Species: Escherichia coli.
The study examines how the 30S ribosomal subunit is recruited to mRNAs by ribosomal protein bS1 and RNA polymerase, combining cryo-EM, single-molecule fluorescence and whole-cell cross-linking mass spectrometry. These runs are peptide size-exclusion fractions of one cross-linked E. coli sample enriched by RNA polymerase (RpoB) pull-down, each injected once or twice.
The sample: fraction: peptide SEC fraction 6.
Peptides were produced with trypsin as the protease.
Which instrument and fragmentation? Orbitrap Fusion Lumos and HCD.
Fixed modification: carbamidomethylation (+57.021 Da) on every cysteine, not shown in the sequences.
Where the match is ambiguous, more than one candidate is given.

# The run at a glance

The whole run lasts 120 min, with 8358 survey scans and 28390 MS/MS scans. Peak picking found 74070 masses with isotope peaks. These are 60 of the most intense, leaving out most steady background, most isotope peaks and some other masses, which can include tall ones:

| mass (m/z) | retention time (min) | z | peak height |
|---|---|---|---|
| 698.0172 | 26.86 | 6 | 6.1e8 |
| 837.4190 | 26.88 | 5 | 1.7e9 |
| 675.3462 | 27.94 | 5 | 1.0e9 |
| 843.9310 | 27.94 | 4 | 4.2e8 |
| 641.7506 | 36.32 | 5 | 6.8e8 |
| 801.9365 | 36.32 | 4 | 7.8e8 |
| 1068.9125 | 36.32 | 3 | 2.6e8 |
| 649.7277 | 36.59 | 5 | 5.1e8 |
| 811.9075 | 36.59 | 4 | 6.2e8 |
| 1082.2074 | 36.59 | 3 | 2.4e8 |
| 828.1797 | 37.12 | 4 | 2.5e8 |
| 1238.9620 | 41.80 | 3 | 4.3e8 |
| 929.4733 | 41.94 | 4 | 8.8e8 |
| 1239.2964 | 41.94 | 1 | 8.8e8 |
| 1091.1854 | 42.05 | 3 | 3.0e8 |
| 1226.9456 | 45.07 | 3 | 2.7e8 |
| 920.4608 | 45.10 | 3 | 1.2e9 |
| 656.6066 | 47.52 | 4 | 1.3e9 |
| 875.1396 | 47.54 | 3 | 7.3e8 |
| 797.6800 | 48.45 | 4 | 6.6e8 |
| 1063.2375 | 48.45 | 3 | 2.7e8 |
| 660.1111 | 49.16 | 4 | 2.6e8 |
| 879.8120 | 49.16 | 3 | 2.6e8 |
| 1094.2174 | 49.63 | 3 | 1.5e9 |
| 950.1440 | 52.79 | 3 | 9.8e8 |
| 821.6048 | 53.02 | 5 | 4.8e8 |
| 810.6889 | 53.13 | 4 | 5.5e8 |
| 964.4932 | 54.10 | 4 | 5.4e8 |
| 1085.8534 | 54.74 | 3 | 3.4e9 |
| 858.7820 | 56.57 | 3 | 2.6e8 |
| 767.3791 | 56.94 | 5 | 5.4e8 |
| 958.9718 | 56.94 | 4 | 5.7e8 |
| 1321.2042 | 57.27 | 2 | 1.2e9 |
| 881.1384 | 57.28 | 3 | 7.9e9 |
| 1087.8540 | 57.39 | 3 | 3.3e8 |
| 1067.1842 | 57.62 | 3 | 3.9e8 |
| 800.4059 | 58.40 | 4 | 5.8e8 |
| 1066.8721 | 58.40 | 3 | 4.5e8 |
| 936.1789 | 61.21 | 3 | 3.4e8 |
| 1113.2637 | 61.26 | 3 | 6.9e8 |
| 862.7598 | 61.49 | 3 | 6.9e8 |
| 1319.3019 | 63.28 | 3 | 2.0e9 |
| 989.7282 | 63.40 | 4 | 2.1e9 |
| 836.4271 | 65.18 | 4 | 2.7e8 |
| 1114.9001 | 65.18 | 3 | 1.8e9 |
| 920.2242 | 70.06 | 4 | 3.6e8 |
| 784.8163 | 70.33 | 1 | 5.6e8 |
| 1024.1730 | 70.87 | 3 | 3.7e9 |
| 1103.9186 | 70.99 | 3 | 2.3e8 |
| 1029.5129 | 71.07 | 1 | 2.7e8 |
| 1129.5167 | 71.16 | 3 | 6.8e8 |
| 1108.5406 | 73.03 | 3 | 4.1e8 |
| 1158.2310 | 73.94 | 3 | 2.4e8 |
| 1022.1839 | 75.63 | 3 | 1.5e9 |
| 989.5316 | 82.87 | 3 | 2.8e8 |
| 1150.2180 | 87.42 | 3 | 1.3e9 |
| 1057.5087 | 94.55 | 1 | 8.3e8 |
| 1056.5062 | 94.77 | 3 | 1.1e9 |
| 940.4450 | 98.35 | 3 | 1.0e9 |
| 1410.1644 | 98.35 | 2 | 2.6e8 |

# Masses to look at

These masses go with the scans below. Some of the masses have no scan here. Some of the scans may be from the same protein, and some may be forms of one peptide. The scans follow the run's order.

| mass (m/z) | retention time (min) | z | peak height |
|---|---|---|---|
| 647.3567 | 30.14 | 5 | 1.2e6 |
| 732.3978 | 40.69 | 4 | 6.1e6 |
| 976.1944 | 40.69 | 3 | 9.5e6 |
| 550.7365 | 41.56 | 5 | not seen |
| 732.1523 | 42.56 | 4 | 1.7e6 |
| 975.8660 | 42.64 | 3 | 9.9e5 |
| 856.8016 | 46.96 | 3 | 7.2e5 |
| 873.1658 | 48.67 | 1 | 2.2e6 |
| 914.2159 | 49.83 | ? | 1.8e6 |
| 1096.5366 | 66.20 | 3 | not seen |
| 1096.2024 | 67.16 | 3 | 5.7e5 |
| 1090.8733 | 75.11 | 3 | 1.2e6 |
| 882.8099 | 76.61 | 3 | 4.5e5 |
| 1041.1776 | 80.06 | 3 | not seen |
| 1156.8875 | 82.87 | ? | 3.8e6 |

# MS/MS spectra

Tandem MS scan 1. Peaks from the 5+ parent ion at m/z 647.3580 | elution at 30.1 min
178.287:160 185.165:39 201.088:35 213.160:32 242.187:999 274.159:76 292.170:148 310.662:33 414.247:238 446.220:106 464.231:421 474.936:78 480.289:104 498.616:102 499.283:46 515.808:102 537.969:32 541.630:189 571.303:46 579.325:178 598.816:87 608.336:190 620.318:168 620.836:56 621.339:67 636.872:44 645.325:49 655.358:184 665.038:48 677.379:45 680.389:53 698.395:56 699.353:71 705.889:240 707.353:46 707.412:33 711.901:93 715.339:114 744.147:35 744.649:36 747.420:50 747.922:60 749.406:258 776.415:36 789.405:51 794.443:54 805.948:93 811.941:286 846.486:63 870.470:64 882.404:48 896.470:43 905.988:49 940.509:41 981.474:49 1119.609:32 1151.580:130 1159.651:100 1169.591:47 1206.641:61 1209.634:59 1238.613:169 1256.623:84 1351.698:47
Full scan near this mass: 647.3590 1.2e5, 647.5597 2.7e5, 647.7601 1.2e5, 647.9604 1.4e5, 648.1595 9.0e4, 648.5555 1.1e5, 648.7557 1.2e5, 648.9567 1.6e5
Peak labels: none made
Suggested sequence: no peptide assigned

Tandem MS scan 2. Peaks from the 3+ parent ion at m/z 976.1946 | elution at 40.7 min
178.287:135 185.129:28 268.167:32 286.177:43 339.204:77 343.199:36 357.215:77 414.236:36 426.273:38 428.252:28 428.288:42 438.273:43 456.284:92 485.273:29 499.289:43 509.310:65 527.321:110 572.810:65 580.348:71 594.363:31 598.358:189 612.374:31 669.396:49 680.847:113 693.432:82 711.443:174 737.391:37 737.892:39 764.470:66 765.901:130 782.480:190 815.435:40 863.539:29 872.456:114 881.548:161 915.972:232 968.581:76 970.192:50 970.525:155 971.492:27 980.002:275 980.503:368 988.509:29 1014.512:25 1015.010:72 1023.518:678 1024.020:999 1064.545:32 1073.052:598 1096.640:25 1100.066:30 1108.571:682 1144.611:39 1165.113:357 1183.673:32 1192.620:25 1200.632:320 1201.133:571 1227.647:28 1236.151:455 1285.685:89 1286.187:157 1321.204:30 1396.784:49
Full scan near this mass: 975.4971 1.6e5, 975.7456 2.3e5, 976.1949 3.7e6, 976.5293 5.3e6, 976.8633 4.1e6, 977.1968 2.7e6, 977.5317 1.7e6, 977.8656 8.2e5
Peak labels: 988.509 (y9+); 1144.611 (y10+ +R); 572.810 (y10++); 680.847 (y12++ +TD); 737.391 (y13++ +I); 765.901 (y14++ +G); 815.435 (y15++ +V); 872.456 (y16++ +N); 915.972 (y17++ +S); 980.002 (y18++ +Q); 1023.518 (y19++ +S); 1073.052 (y20++ +V); 1108.571 (y21++ +A); 1165.113 (y22++ +L); 1200.632 (y23++ +A); 1236.151 (y24++ +A); 1285.685 (y25++ +V); 1321.204 (y26++ +A); 185.129 (b2+ +LA); 286.177 (b3+ +T); 357.215 (b4+ +A); 456.284 (b5+ +V); 527.321 (b6+ +A); 598.358 (b7+ +A); 711.443 (b8+ +L); 782.480 (b9+ +A); 881.548 (b10+ +V); 968.581 (b11+ +S); 1096.640 (b12+ +Q); 1183.673 (b13+ +S); 1396.784 (b15+ +NV); 971.492 (y9-NH3+); 1014.512 (y19-H2O++); 1015.010 (y19-NH3++); 1064.545 (y20-NH3++); 1100.066 (y21-NH3++); 1227.647 (y24-NH3++); 268.167 (b3-H2O+); 339.204 (b4-H2O+); 438.273 (b5-H2O+); 509.310 (b6-H2O+); 580.348 (b7-H2O+); 693.432 (b8-H2O+); 764.470 (b9-H2O+); 863.539 (b10-H2O+); 428.288 (a5+); 970.192 (p-H2O+++); 970.525 (p-NH3+++); 343.199 (int(ATAV)); 737.892 (y13++ isotope); 980.503 (y18++ isotope); 1024.020 (y19++ isotope); 1201.133 (y23++ isotope); 1286.187 (y25++ isotope)
Suggested sequence: LATAVAALAVSQSNVGITDRPQLAAMMAR
Certainty: 0.99
From: 1-phosphofructokinase (fruK, P0AEX1)

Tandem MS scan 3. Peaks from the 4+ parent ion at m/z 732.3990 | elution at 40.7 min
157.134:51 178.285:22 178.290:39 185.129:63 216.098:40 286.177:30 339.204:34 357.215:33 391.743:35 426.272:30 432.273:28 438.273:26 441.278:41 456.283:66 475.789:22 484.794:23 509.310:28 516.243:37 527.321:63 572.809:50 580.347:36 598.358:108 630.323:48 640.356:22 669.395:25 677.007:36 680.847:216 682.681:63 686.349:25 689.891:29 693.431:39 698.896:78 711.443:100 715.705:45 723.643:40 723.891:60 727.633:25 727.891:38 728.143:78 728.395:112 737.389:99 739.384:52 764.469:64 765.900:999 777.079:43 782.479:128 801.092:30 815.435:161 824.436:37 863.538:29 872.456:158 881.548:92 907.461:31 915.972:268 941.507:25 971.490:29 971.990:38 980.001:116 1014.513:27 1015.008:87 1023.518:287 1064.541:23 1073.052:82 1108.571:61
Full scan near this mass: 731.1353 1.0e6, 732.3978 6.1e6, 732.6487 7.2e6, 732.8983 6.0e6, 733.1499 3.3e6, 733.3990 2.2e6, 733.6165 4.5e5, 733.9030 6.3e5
Same neutral mass as scan 2, at another charge and at about the same time. Recurring here: scan 2's y14++, y15++, y16++, y17++, y18++, y19++, y20++ and y21++.
Peak labels: 572.809 (y10++); 630.323 (y11++ +D); 680.847 (y12++ +T); 737.389 (y13++ +I); 765.900 (y14++ +G); 815.435 (y15++ +V); 872.456 (y16++ +N); 915.972 (y17++ +S); 980.001 (y18++ +Q); 1023.518 (y19++ +S); 682.681 (y19+++); 1073.052 (y20++ +V); 715.705 (y20+++); 1108.571 (y21++ +A); 739.384 (y21+++); 777.079 (y22+++ +L); 824.436 (y24+++ +AA); 185.129 (b2+ +LA); 286.177 (b3+ +T); 357.215 (b4+ +A); 456.283 (b5+ +V); 527.321 (b6+ +A); 598.358 (b7+ +A); 711.443 (b8+ +L); 782.479 (b9+ +A); 881.548 (b10+ +V); 971.490 (y9-NH3+); 907.461 (y17-NH3++); 1014.513 (y19-H2O++); 1015.008 (y19-NH3++); 1064.541 (y20-NH3++); 339.204 (b4-H2O+); 438.273 (b5-H2O+); 509.310 (b6-H2O+); 580.347 (b7-H2O+); 693.431 (b8-H2O+); 764.469 (b9-H2O+); 863.538 (b10-H2O+); 157.134 (a2+); 727.891 (p-H2O++++); 728.143 (p-NH3++++); 216.098 (int(SQ)); 728.395 (p-NH3++++ isotope)
Suggested sequence: LATAVAALAVSQSNVGITDRPQLAAMMAR
Certainty: 0.99
From: 1-phosphofructokinase (fruK, P0AEX1)

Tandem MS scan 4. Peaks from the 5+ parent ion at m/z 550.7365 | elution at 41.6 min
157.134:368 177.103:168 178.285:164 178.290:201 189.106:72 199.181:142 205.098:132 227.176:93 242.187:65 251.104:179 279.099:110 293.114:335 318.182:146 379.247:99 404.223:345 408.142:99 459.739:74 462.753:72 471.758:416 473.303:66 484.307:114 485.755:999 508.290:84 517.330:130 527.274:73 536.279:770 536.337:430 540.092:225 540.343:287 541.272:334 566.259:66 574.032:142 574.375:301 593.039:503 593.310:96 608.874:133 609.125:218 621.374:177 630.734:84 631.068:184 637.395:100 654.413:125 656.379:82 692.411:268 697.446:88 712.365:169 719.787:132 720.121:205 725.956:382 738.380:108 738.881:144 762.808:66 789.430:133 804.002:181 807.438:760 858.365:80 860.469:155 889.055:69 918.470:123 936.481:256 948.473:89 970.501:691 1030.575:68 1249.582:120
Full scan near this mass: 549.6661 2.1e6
Peak labels: 574.375 (y10++); 697.446 (y12++ +FV); 725.956 (y13++ +G); 484.307 (y13+++); 517.330 (y14+++ +V); 804.002 (y15++ +G); 536.337 (y15+++); 574.032 (y16+++ +L); 889.055 (y17++ +G); 593.039 (y17+++); 630.734 (y18+++ +L); 654.413 (y19+++ +A); 719.787 (y21+++ +PV); 205.098 (b2+ +GF); 318.182 (b3+ +L); 593.310 (b6+ +FGA); 789.430 (b8+ +PV); 860.469 (b9+ +A); 1030.575 (b11+ +LG); 177.103 (a2+); 631.068 (y18+++ isotope); 720.121 (y21+++ isotope)
Suggested sequence: GFLFGAPVALGLGVGFVPVRKPGKLPR
Certainty: 0.90
From: Adenine phosphoribosyltransferase (apt, Q8XD48)

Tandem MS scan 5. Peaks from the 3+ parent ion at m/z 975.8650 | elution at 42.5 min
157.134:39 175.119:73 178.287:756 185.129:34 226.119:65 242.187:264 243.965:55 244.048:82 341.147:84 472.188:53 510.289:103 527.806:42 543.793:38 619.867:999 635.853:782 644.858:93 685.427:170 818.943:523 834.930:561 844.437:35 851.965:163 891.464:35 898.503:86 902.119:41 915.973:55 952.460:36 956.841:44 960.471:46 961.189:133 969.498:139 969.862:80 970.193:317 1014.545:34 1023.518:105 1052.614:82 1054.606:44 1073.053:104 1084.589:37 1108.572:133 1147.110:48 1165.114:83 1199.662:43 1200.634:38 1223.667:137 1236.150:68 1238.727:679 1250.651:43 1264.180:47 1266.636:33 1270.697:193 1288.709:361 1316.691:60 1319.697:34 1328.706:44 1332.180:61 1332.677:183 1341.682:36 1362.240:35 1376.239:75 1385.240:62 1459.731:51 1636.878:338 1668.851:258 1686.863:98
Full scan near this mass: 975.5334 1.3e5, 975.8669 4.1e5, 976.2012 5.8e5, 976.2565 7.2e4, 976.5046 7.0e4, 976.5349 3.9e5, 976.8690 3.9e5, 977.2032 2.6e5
Peak labels: 175.119 (y1+ +R); 510.289 (y8++); 851.965 (y15++); 1014.545 (y18++ +PID); 1199.662 (y22++); 1264.180 (y23++ +E); 1328.706 (y24++ +E); 1385.240 (y25++ +I); 898.503 (b8+); 1223.667 (b11+ +PID); 1147.110 (b21++); 1319.697 (b24++ +TMI); 1376.239 (b25++ +L); 1459.731 (y13-NH3+); 969.862 (p-H2O+++); 970.193 (p-NH3+++)
Suggested sequence: RIEELTGVPIDIISTGPDRTETMILR
Certainty: 0.90
From: Adenylosuccinate synthetase (purA, P0A7D6)

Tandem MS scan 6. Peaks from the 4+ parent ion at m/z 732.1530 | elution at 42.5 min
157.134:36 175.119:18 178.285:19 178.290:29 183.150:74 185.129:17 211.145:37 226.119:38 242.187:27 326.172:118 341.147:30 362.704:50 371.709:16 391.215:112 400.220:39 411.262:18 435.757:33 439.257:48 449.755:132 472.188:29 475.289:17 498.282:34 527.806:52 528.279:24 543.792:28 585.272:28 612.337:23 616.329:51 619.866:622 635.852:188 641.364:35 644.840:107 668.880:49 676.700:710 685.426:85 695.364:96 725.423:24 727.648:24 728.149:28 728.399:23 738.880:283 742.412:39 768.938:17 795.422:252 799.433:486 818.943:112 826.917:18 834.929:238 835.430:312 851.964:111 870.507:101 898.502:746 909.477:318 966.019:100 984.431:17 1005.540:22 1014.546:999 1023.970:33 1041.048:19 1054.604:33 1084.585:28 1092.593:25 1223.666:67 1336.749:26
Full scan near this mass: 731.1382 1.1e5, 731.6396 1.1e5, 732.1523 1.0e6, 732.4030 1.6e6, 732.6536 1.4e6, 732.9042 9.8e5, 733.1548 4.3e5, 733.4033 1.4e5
The same neutral mass as scan 5, in a different charge state and at about the same time. The peaks in common include that scan's b8+, b11+, y1+, y15++ and y18++.
Peak labels: 175.119 (y1+ +R); 616.329 (y10++); 644.840 (y11++ +G); 695.364 (y12++ +T); 738.880 (y13++ +S); 795.422 (y14++ +I); 851.964 (y15++ +I); 909.477 (y16++ +D); 966.019 (y17++ +I); 1014.546 (y18++ +P); 676.700 (y18+++); 1092.593 (y20++ +GV); 528.279 (b4+); 641.364 (b5+ +L); 742.412 (b6+ +T); 371.709 (b6++); 799.433 (b7+ +G); 400.220 (b7++); 898.502 (b8+ +V); 449.755 (b8++); 498.282 (b9++ +P); 1223.666 (b11+ +ID); 612.337 (b11++); 1336.749 (b12+ +I); 668.880 (b12++); 725.423 (b13++ +I); 768.938 (b14++ +S); 1005.540 (y18-H2O++); 362.704 (b6-H2O++); 391.215 (b7-H2O++); 870.507 (a8+); 727.648 (p-H2O++++); 183.150 (int(PI-CO)); 211.145 (int(PI)); 326.172 (int(PID)); 439.257 (int(PIDI))
Suggested sequence: RIEELTGVPIDIISTGPDRTETMILR
Certainty: 0.99
From: Adenylosuccinate synthetase (purA, P0A7D6)

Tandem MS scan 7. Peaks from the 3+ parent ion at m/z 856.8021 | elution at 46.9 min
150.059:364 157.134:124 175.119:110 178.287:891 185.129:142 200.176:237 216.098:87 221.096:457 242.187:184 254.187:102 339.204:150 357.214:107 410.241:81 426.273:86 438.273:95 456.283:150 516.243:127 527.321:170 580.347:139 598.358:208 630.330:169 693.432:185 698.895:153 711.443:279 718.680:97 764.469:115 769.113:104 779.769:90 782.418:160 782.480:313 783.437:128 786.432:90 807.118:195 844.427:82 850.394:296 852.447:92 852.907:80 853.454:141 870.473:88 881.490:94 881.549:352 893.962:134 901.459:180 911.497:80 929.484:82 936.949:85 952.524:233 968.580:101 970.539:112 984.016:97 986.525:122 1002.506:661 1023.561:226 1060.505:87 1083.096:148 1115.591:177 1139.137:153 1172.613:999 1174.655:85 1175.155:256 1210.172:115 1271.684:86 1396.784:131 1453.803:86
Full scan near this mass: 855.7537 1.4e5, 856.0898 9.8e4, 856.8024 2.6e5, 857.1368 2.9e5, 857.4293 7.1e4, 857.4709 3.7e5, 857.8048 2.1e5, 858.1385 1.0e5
Against scan 2, the neutral mass is about 358.18 Da lighter. Recurring here: scan 2's b5+, b6+, b7+, b8+, b9+, b10+, b11+ and b15+. Shifted by that mass, divided by the ion's charge: that scan's y9+ to 630.330 (y6+ here), y10+ to 786.432 (y7+ here), y19++ to 844.427 (y16++ here), y20++ to 893.962 (y17++ here), y21++ to 929.484 (y18++ here).
Peak labels: 150.059 (y1+ +M); 221.096 (y2+ +A); 630.330 (y6+); 786.432 (y7+ +R); 901.459 (y8+ +D); 1002.506 (y9+ +T); 1115.591 (y10+ +I); 1172.613 (y11+ +G); 1271.684 (y12+ +V); 844.427 (y16++); 893.962 (y17++ +V); 929.484 (y18++ +A); 185.129 (b2+ +LA); 357.214 (b4+ +TA); 456.283 (b5+ +V); 527.321 (b6+ +A); 598.358 (b7+ +A); 711.443 (b8+ +L); 782.480 (b9+ +A); 881.549 (b10+ +V); 968.580 (b11+ +S); 1396.784 (b15+); 1453.803 (b16+ +G); 1139.137 (b23++); 1174.655 (b24++ +A); 1210.172 (b25++ +A); 339.204 (b4-H2O+); 438.273 (b5-H2O+); 580.347 (b7-H2O+); 693.432 (b8-H2O+); 764.469 (b9-H2O+); 157.134 (a2+); 216.098 (int(SQ)); 410.241 (int(PQLA))
Suggested sequence: LATAVAALAVSQSNVGITDRPQLAAM
Certainty: 0.99
From: 1-phosphofructokinase (fruK, P0AEX1)

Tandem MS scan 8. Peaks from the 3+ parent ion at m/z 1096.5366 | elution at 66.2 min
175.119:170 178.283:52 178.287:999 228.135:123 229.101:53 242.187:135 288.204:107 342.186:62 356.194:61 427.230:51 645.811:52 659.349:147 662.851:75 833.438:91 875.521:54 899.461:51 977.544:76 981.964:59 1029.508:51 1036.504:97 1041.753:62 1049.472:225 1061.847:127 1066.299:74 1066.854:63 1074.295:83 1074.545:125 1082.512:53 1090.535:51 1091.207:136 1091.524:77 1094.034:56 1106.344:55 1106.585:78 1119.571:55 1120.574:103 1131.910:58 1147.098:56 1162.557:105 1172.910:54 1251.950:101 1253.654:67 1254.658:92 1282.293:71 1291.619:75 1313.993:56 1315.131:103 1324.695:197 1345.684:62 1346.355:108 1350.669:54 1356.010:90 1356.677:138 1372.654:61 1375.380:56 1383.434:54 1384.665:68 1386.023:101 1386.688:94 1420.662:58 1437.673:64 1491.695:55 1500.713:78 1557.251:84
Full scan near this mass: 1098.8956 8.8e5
Peak labels: 175.119 (y1+ +R); 288.204 (y2+ +L); 659.349 (y6+); 1049.472 (y9+ +DQM[Oxidation]); 1162.557 (y10+ +L); 645.811 (y11++ +Q); 981.964 (y17++); 228.135 (b2+ +NL); 977.544 (b9+); 1106.585 (b10+ +E); 1253.654 (b11+ +F); 1324.695 (b12+ +A); 662.851 (b12++); 833.438 (b15++ +PML); 1119.571 (b20++); 1491.695 (b27-NH3++); 1090.535 (p-NH3+++); 342.186 (int(PML)); 1254.658 (b11+ isotope)
Suggested sequence: NLGIETHVIEFAPMLMAEQLDQM[Oxidation]GGEQLR picked at isotope +1
Certainty: 0.70
Other contenders: NLGIETHVIEFAPMLMAEQ[Deamidated]LDQM[Oxidation]GGEQLR (confidence 0.20)
From: Nitrite reductase (NADH) large subunit (nirB, P08201)

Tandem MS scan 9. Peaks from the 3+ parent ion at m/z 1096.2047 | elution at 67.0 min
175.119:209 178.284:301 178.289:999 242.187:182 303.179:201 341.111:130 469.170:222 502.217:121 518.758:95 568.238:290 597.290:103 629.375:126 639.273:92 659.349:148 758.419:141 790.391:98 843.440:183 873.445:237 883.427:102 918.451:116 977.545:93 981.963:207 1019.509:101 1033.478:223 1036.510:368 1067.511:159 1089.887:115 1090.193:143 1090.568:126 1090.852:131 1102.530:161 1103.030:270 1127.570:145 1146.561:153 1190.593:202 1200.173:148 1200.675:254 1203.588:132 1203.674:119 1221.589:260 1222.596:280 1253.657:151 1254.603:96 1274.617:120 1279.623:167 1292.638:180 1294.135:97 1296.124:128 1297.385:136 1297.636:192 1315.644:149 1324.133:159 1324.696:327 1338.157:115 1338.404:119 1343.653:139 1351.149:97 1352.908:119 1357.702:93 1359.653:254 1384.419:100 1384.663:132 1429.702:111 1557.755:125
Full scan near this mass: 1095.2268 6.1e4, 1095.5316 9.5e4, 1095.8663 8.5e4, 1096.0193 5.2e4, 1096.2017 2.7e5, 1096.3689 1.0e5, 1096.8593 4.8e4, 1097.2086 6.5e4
Peak labels: 175.119 (y1+ +R); 659.349 (y6+); 790.391 (y7+ +M); 918.451 (y8+ +Q); 1033.478 (y9+ +D); 1146.561 (y10+ +L); 1274.617 (y11+ +Q); 981.963 (y17++); 977.545 (b9+); 1253.657 (b11+ +EF); 1324.696 (b12+ +A); 1127.570 (b20++); 1090.193 (p-H2O+++)
Suggested sequence: NLGIETHVIEFAPMLM[Oxidation]AEQLDQMGGEQLR
Certainty: 0.55
Other contenders: NLGIETHVIEFAPM[Oxidation]LMAEQLDQMGGEQLR (confidence 0.35)
From: Nitrite reductase (NADH) large subunit (nirB, P08201)

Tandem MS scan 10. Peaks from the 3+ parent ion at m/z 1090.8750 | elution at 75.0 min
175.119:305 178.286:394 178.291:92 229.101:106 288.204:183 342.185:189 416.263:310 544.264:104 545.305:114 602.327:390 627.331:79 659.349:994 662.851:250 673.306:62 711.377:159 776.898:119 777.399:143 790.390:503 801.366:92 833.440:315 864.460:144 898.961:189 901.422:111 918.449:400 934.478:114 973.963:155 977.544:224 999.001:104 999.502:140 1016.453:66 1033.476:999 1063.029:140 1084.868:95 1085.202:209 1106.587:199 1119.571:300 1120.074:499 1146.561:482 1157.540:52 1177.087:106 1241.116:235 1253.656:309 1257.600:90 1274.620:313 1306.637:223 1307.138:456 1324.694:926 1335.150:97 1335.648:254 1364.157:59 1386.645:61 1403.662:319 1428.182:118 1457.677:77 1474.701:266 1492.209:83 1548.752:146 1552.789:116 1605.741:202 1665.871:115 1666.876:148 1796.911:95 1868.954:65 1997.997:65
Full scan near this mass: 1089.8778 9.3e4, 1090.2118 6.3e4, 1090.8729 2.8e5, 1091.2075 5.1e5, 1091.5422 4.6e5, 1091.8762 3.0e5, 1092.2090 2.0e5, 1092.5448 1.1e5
Peak labels: 175.119 (y1+ +R); 288.204 (y2+ +L); 416.263 (y3+ +Q); 545.305 (y4+ +E); 602.327 (y5+ +G); 659.349 (y6+ +G); 790.390 (y7+ +M); 918.449 (y8+ +Q); 1033.476 (y9+ +D); 1146.561 (y10+ +L); 1274.620 (y11+ +Q); 1403.662 (y12+ +E); 1474.701 (y13+ +A); 1605.741 (y14+ +M); 973.963 (y17++ +PML); 864.460 (b8+); 977.544 (b9+ +I); 1106.587 (b10+ +E); 1253.656 (b11+ +F); 627.331 (b11++); 1324.694 (b12+ +A); 662.851 (b12++); 711.377 (b13++ +P); 1552.789 (b14+ +M); 776.898 (b14++); 1665.871 (b15+ +L); 833.440 (b15++); 1796.911 (b16+ +M); 898.961 (b16++); 934.478 (b17++ +A); 999.001 (b18++ +E); 1063.029 (b19++ +Q); 1119.571 (b20++ +L); 1177.087 (b21++ +D); 1241.116 (b22++ +Q); 1306.637 (b23++ +M); 1335.150 (b24++ +G); 1428.182 (b26++ +GE); 1492.209 (b27++ +Q); 1548.752 (b28++ +L); 901.422 (y8-NH3+); 1016.453 (y9-NH3+); 1257.600 (y11-NH3+); 1386.645 (y12-NH3+); 1457.677 (y13-NH3+); 1364.157 (y24-NH3++); 1084.868 (p-H2O+++); 1085.202 (p-NH3+++); 229.101 (int(PM)); 342.185 (int(PML)); 544.264 (int(PMLMA)); 673.306 (int(PMLMAE)); 777.399 (b14++ isotope); 999.502 (b18++ isotope); 1120.074 (b20++ isotope); 1307.138 (b23++ isotope); 1335.648 (b24++ isotope); 1666.876 (b15+ isotope)
Suggested sequence: NLGIETHVIEFAPMLMAEQLDQMGGEQLR
Certainty: 0.99
From: Nitrite reductase (NADH) large subunit (nirB, P08201)

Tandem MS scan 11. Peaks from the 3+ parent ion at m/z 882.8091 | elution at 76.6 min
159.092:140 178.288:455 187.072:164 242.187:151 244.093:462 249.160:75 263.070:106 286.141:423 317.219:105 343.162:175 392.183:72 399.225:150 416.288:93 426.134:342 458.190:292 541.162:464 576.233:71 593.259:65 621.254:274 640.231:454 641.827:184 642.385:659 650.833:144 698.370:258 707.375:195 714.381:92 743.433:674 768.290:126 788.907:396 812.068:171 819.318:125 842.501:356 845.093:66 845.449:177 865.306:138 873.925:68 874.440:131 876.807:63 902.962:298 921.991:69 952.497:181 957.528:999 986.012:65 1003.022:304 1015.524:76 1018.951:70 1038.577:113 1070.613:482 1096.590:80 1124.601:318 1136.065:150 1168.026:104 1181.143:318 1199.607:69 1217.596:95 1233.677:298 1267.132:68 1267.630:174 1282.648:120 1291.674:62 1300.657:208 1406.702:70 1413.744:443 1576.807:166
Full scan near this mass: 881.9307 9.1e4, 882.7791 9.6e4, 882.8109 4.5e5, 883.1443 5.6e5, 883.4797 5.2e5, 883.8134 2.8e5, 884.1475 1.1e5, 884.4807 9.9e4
Peak labels: 317.219 (y3+ +GLK); 416.288 (y4+ +V); 642.385 (y6+ +PE); 743.433 (y7+ +T); 842.501 (y8+ +V); 957.528 (y9+ +D); 1070.613 (y10+ +L); 1233.677 (y11+ +Y); 1038.577 (y18++); 1124.601 (y20++ +GD); 1181.143 (y21++ +L); 187.072 (b2+ +DA); 286.141 (b3+ +V); 399.225 (b4+ +L); 874.440 (b8+); 1199.607 (b11+ +PDL); 1300.657 (b12+ +T); 650.833 (b12++); 1413.744 (b13+ +L); 707.375 (b13++); 1576.807 (b14+ +Y); 788.907 (b14++); 845.449 (b15++ +L); 902.962 (b16++ +D); 952.497 (b17++ +V); 1003.022 (b18++ +T); 242.187 (y2-H2O+); 1282.648 (b12-H2O+); 641.827 (b12-H2O++); 698.370 (b13-H2O++); 876.807 (p-H2O+++); 392.183 (int(YLD))
Suggested sequence: DAVLGDFRPDLTLYLDVTPEVGLK
Certainty: 0.99
From: Thymidylate kinase (tmk, Q8X8H6)

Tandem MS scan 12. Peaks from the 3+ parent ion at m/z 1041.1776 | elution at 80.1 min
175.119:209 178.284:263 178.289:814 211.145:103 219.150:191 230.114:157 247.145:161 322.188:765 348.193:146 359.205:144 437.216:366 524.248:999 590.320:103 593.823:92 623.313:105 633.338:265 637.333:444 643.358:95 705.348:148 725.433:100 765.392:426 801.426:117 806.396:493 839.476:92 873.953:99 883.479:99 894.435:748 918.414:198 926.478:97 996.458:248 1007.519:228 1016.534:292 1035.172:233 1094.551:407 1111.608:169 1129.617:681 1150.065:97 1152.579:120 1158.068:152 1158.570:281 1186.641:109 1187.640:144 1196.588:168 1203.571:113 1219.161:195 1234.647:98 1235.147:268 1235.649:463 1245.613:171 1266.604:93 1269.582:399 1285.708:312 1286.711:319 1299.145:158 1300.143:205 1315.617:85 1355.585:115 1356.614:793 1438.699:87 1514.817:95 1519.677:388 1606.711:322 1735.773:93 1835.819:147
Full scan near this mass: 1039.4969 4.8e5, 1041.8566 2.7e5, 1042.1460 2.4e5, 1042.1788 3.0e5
Peak labels: none made
Suggested sequence: none found

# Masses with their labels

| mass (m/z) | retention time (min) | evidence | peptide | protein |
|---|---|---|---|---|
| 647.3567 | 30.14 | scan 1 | unlabelled | - |
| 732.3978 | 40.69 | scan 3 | LATAVAALAVSQSNVGITDRPQLAAMMAR | fruK |
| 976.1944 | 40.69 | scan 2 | LATAVAALAVSQSNVGITDRPQLAAMMAR | fruK |
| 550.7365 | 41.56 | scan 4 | GFLFGAPVALGLGVGFVPVRKPGKLPR | apt |
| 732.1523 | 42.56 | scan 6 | RIEELTGVPIDIISTGPDRTETMILR | purA |
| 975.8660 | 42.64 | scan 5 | RIEELTGVPIDIISTGPDRTETMILR | purA |
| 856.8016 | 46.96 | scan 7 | LATAVAALAVSQSNVGITDRPQLAAM | fruK |
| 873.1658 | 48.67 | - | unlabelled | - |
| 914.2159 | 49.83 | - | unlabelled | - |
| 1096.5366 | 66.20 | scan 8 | NLGIETHVIEFAPMLMAEQLDQM[Oxidation]GGEQLR picked at isotope +1 (uncertain) | nirB |
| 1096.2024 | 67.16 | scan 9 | NLGIETHVIEFAPMLM[Oxidation]AEQLDQMGGEQLR (site uncertain) | nirB |
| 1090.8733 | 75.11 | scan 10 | NLGIETHVIEFAPMLMAEQLDQMGGEQLR | nirB |
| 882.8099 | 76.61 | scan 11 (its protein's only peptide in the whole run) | DAVLGDFRPDLTLYLDVTPEVGLK | tmk (rests on one peptide) |
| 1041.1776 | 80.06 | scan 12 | unlabelled | - |
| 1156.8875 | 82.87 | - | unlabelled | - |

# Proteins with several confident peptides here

- Scans 2, 3 and 7: 2 peptides of 1-phosphofructokinase (fruK, P0AEX1). These scans cover residues 277-305 of its 312 residues.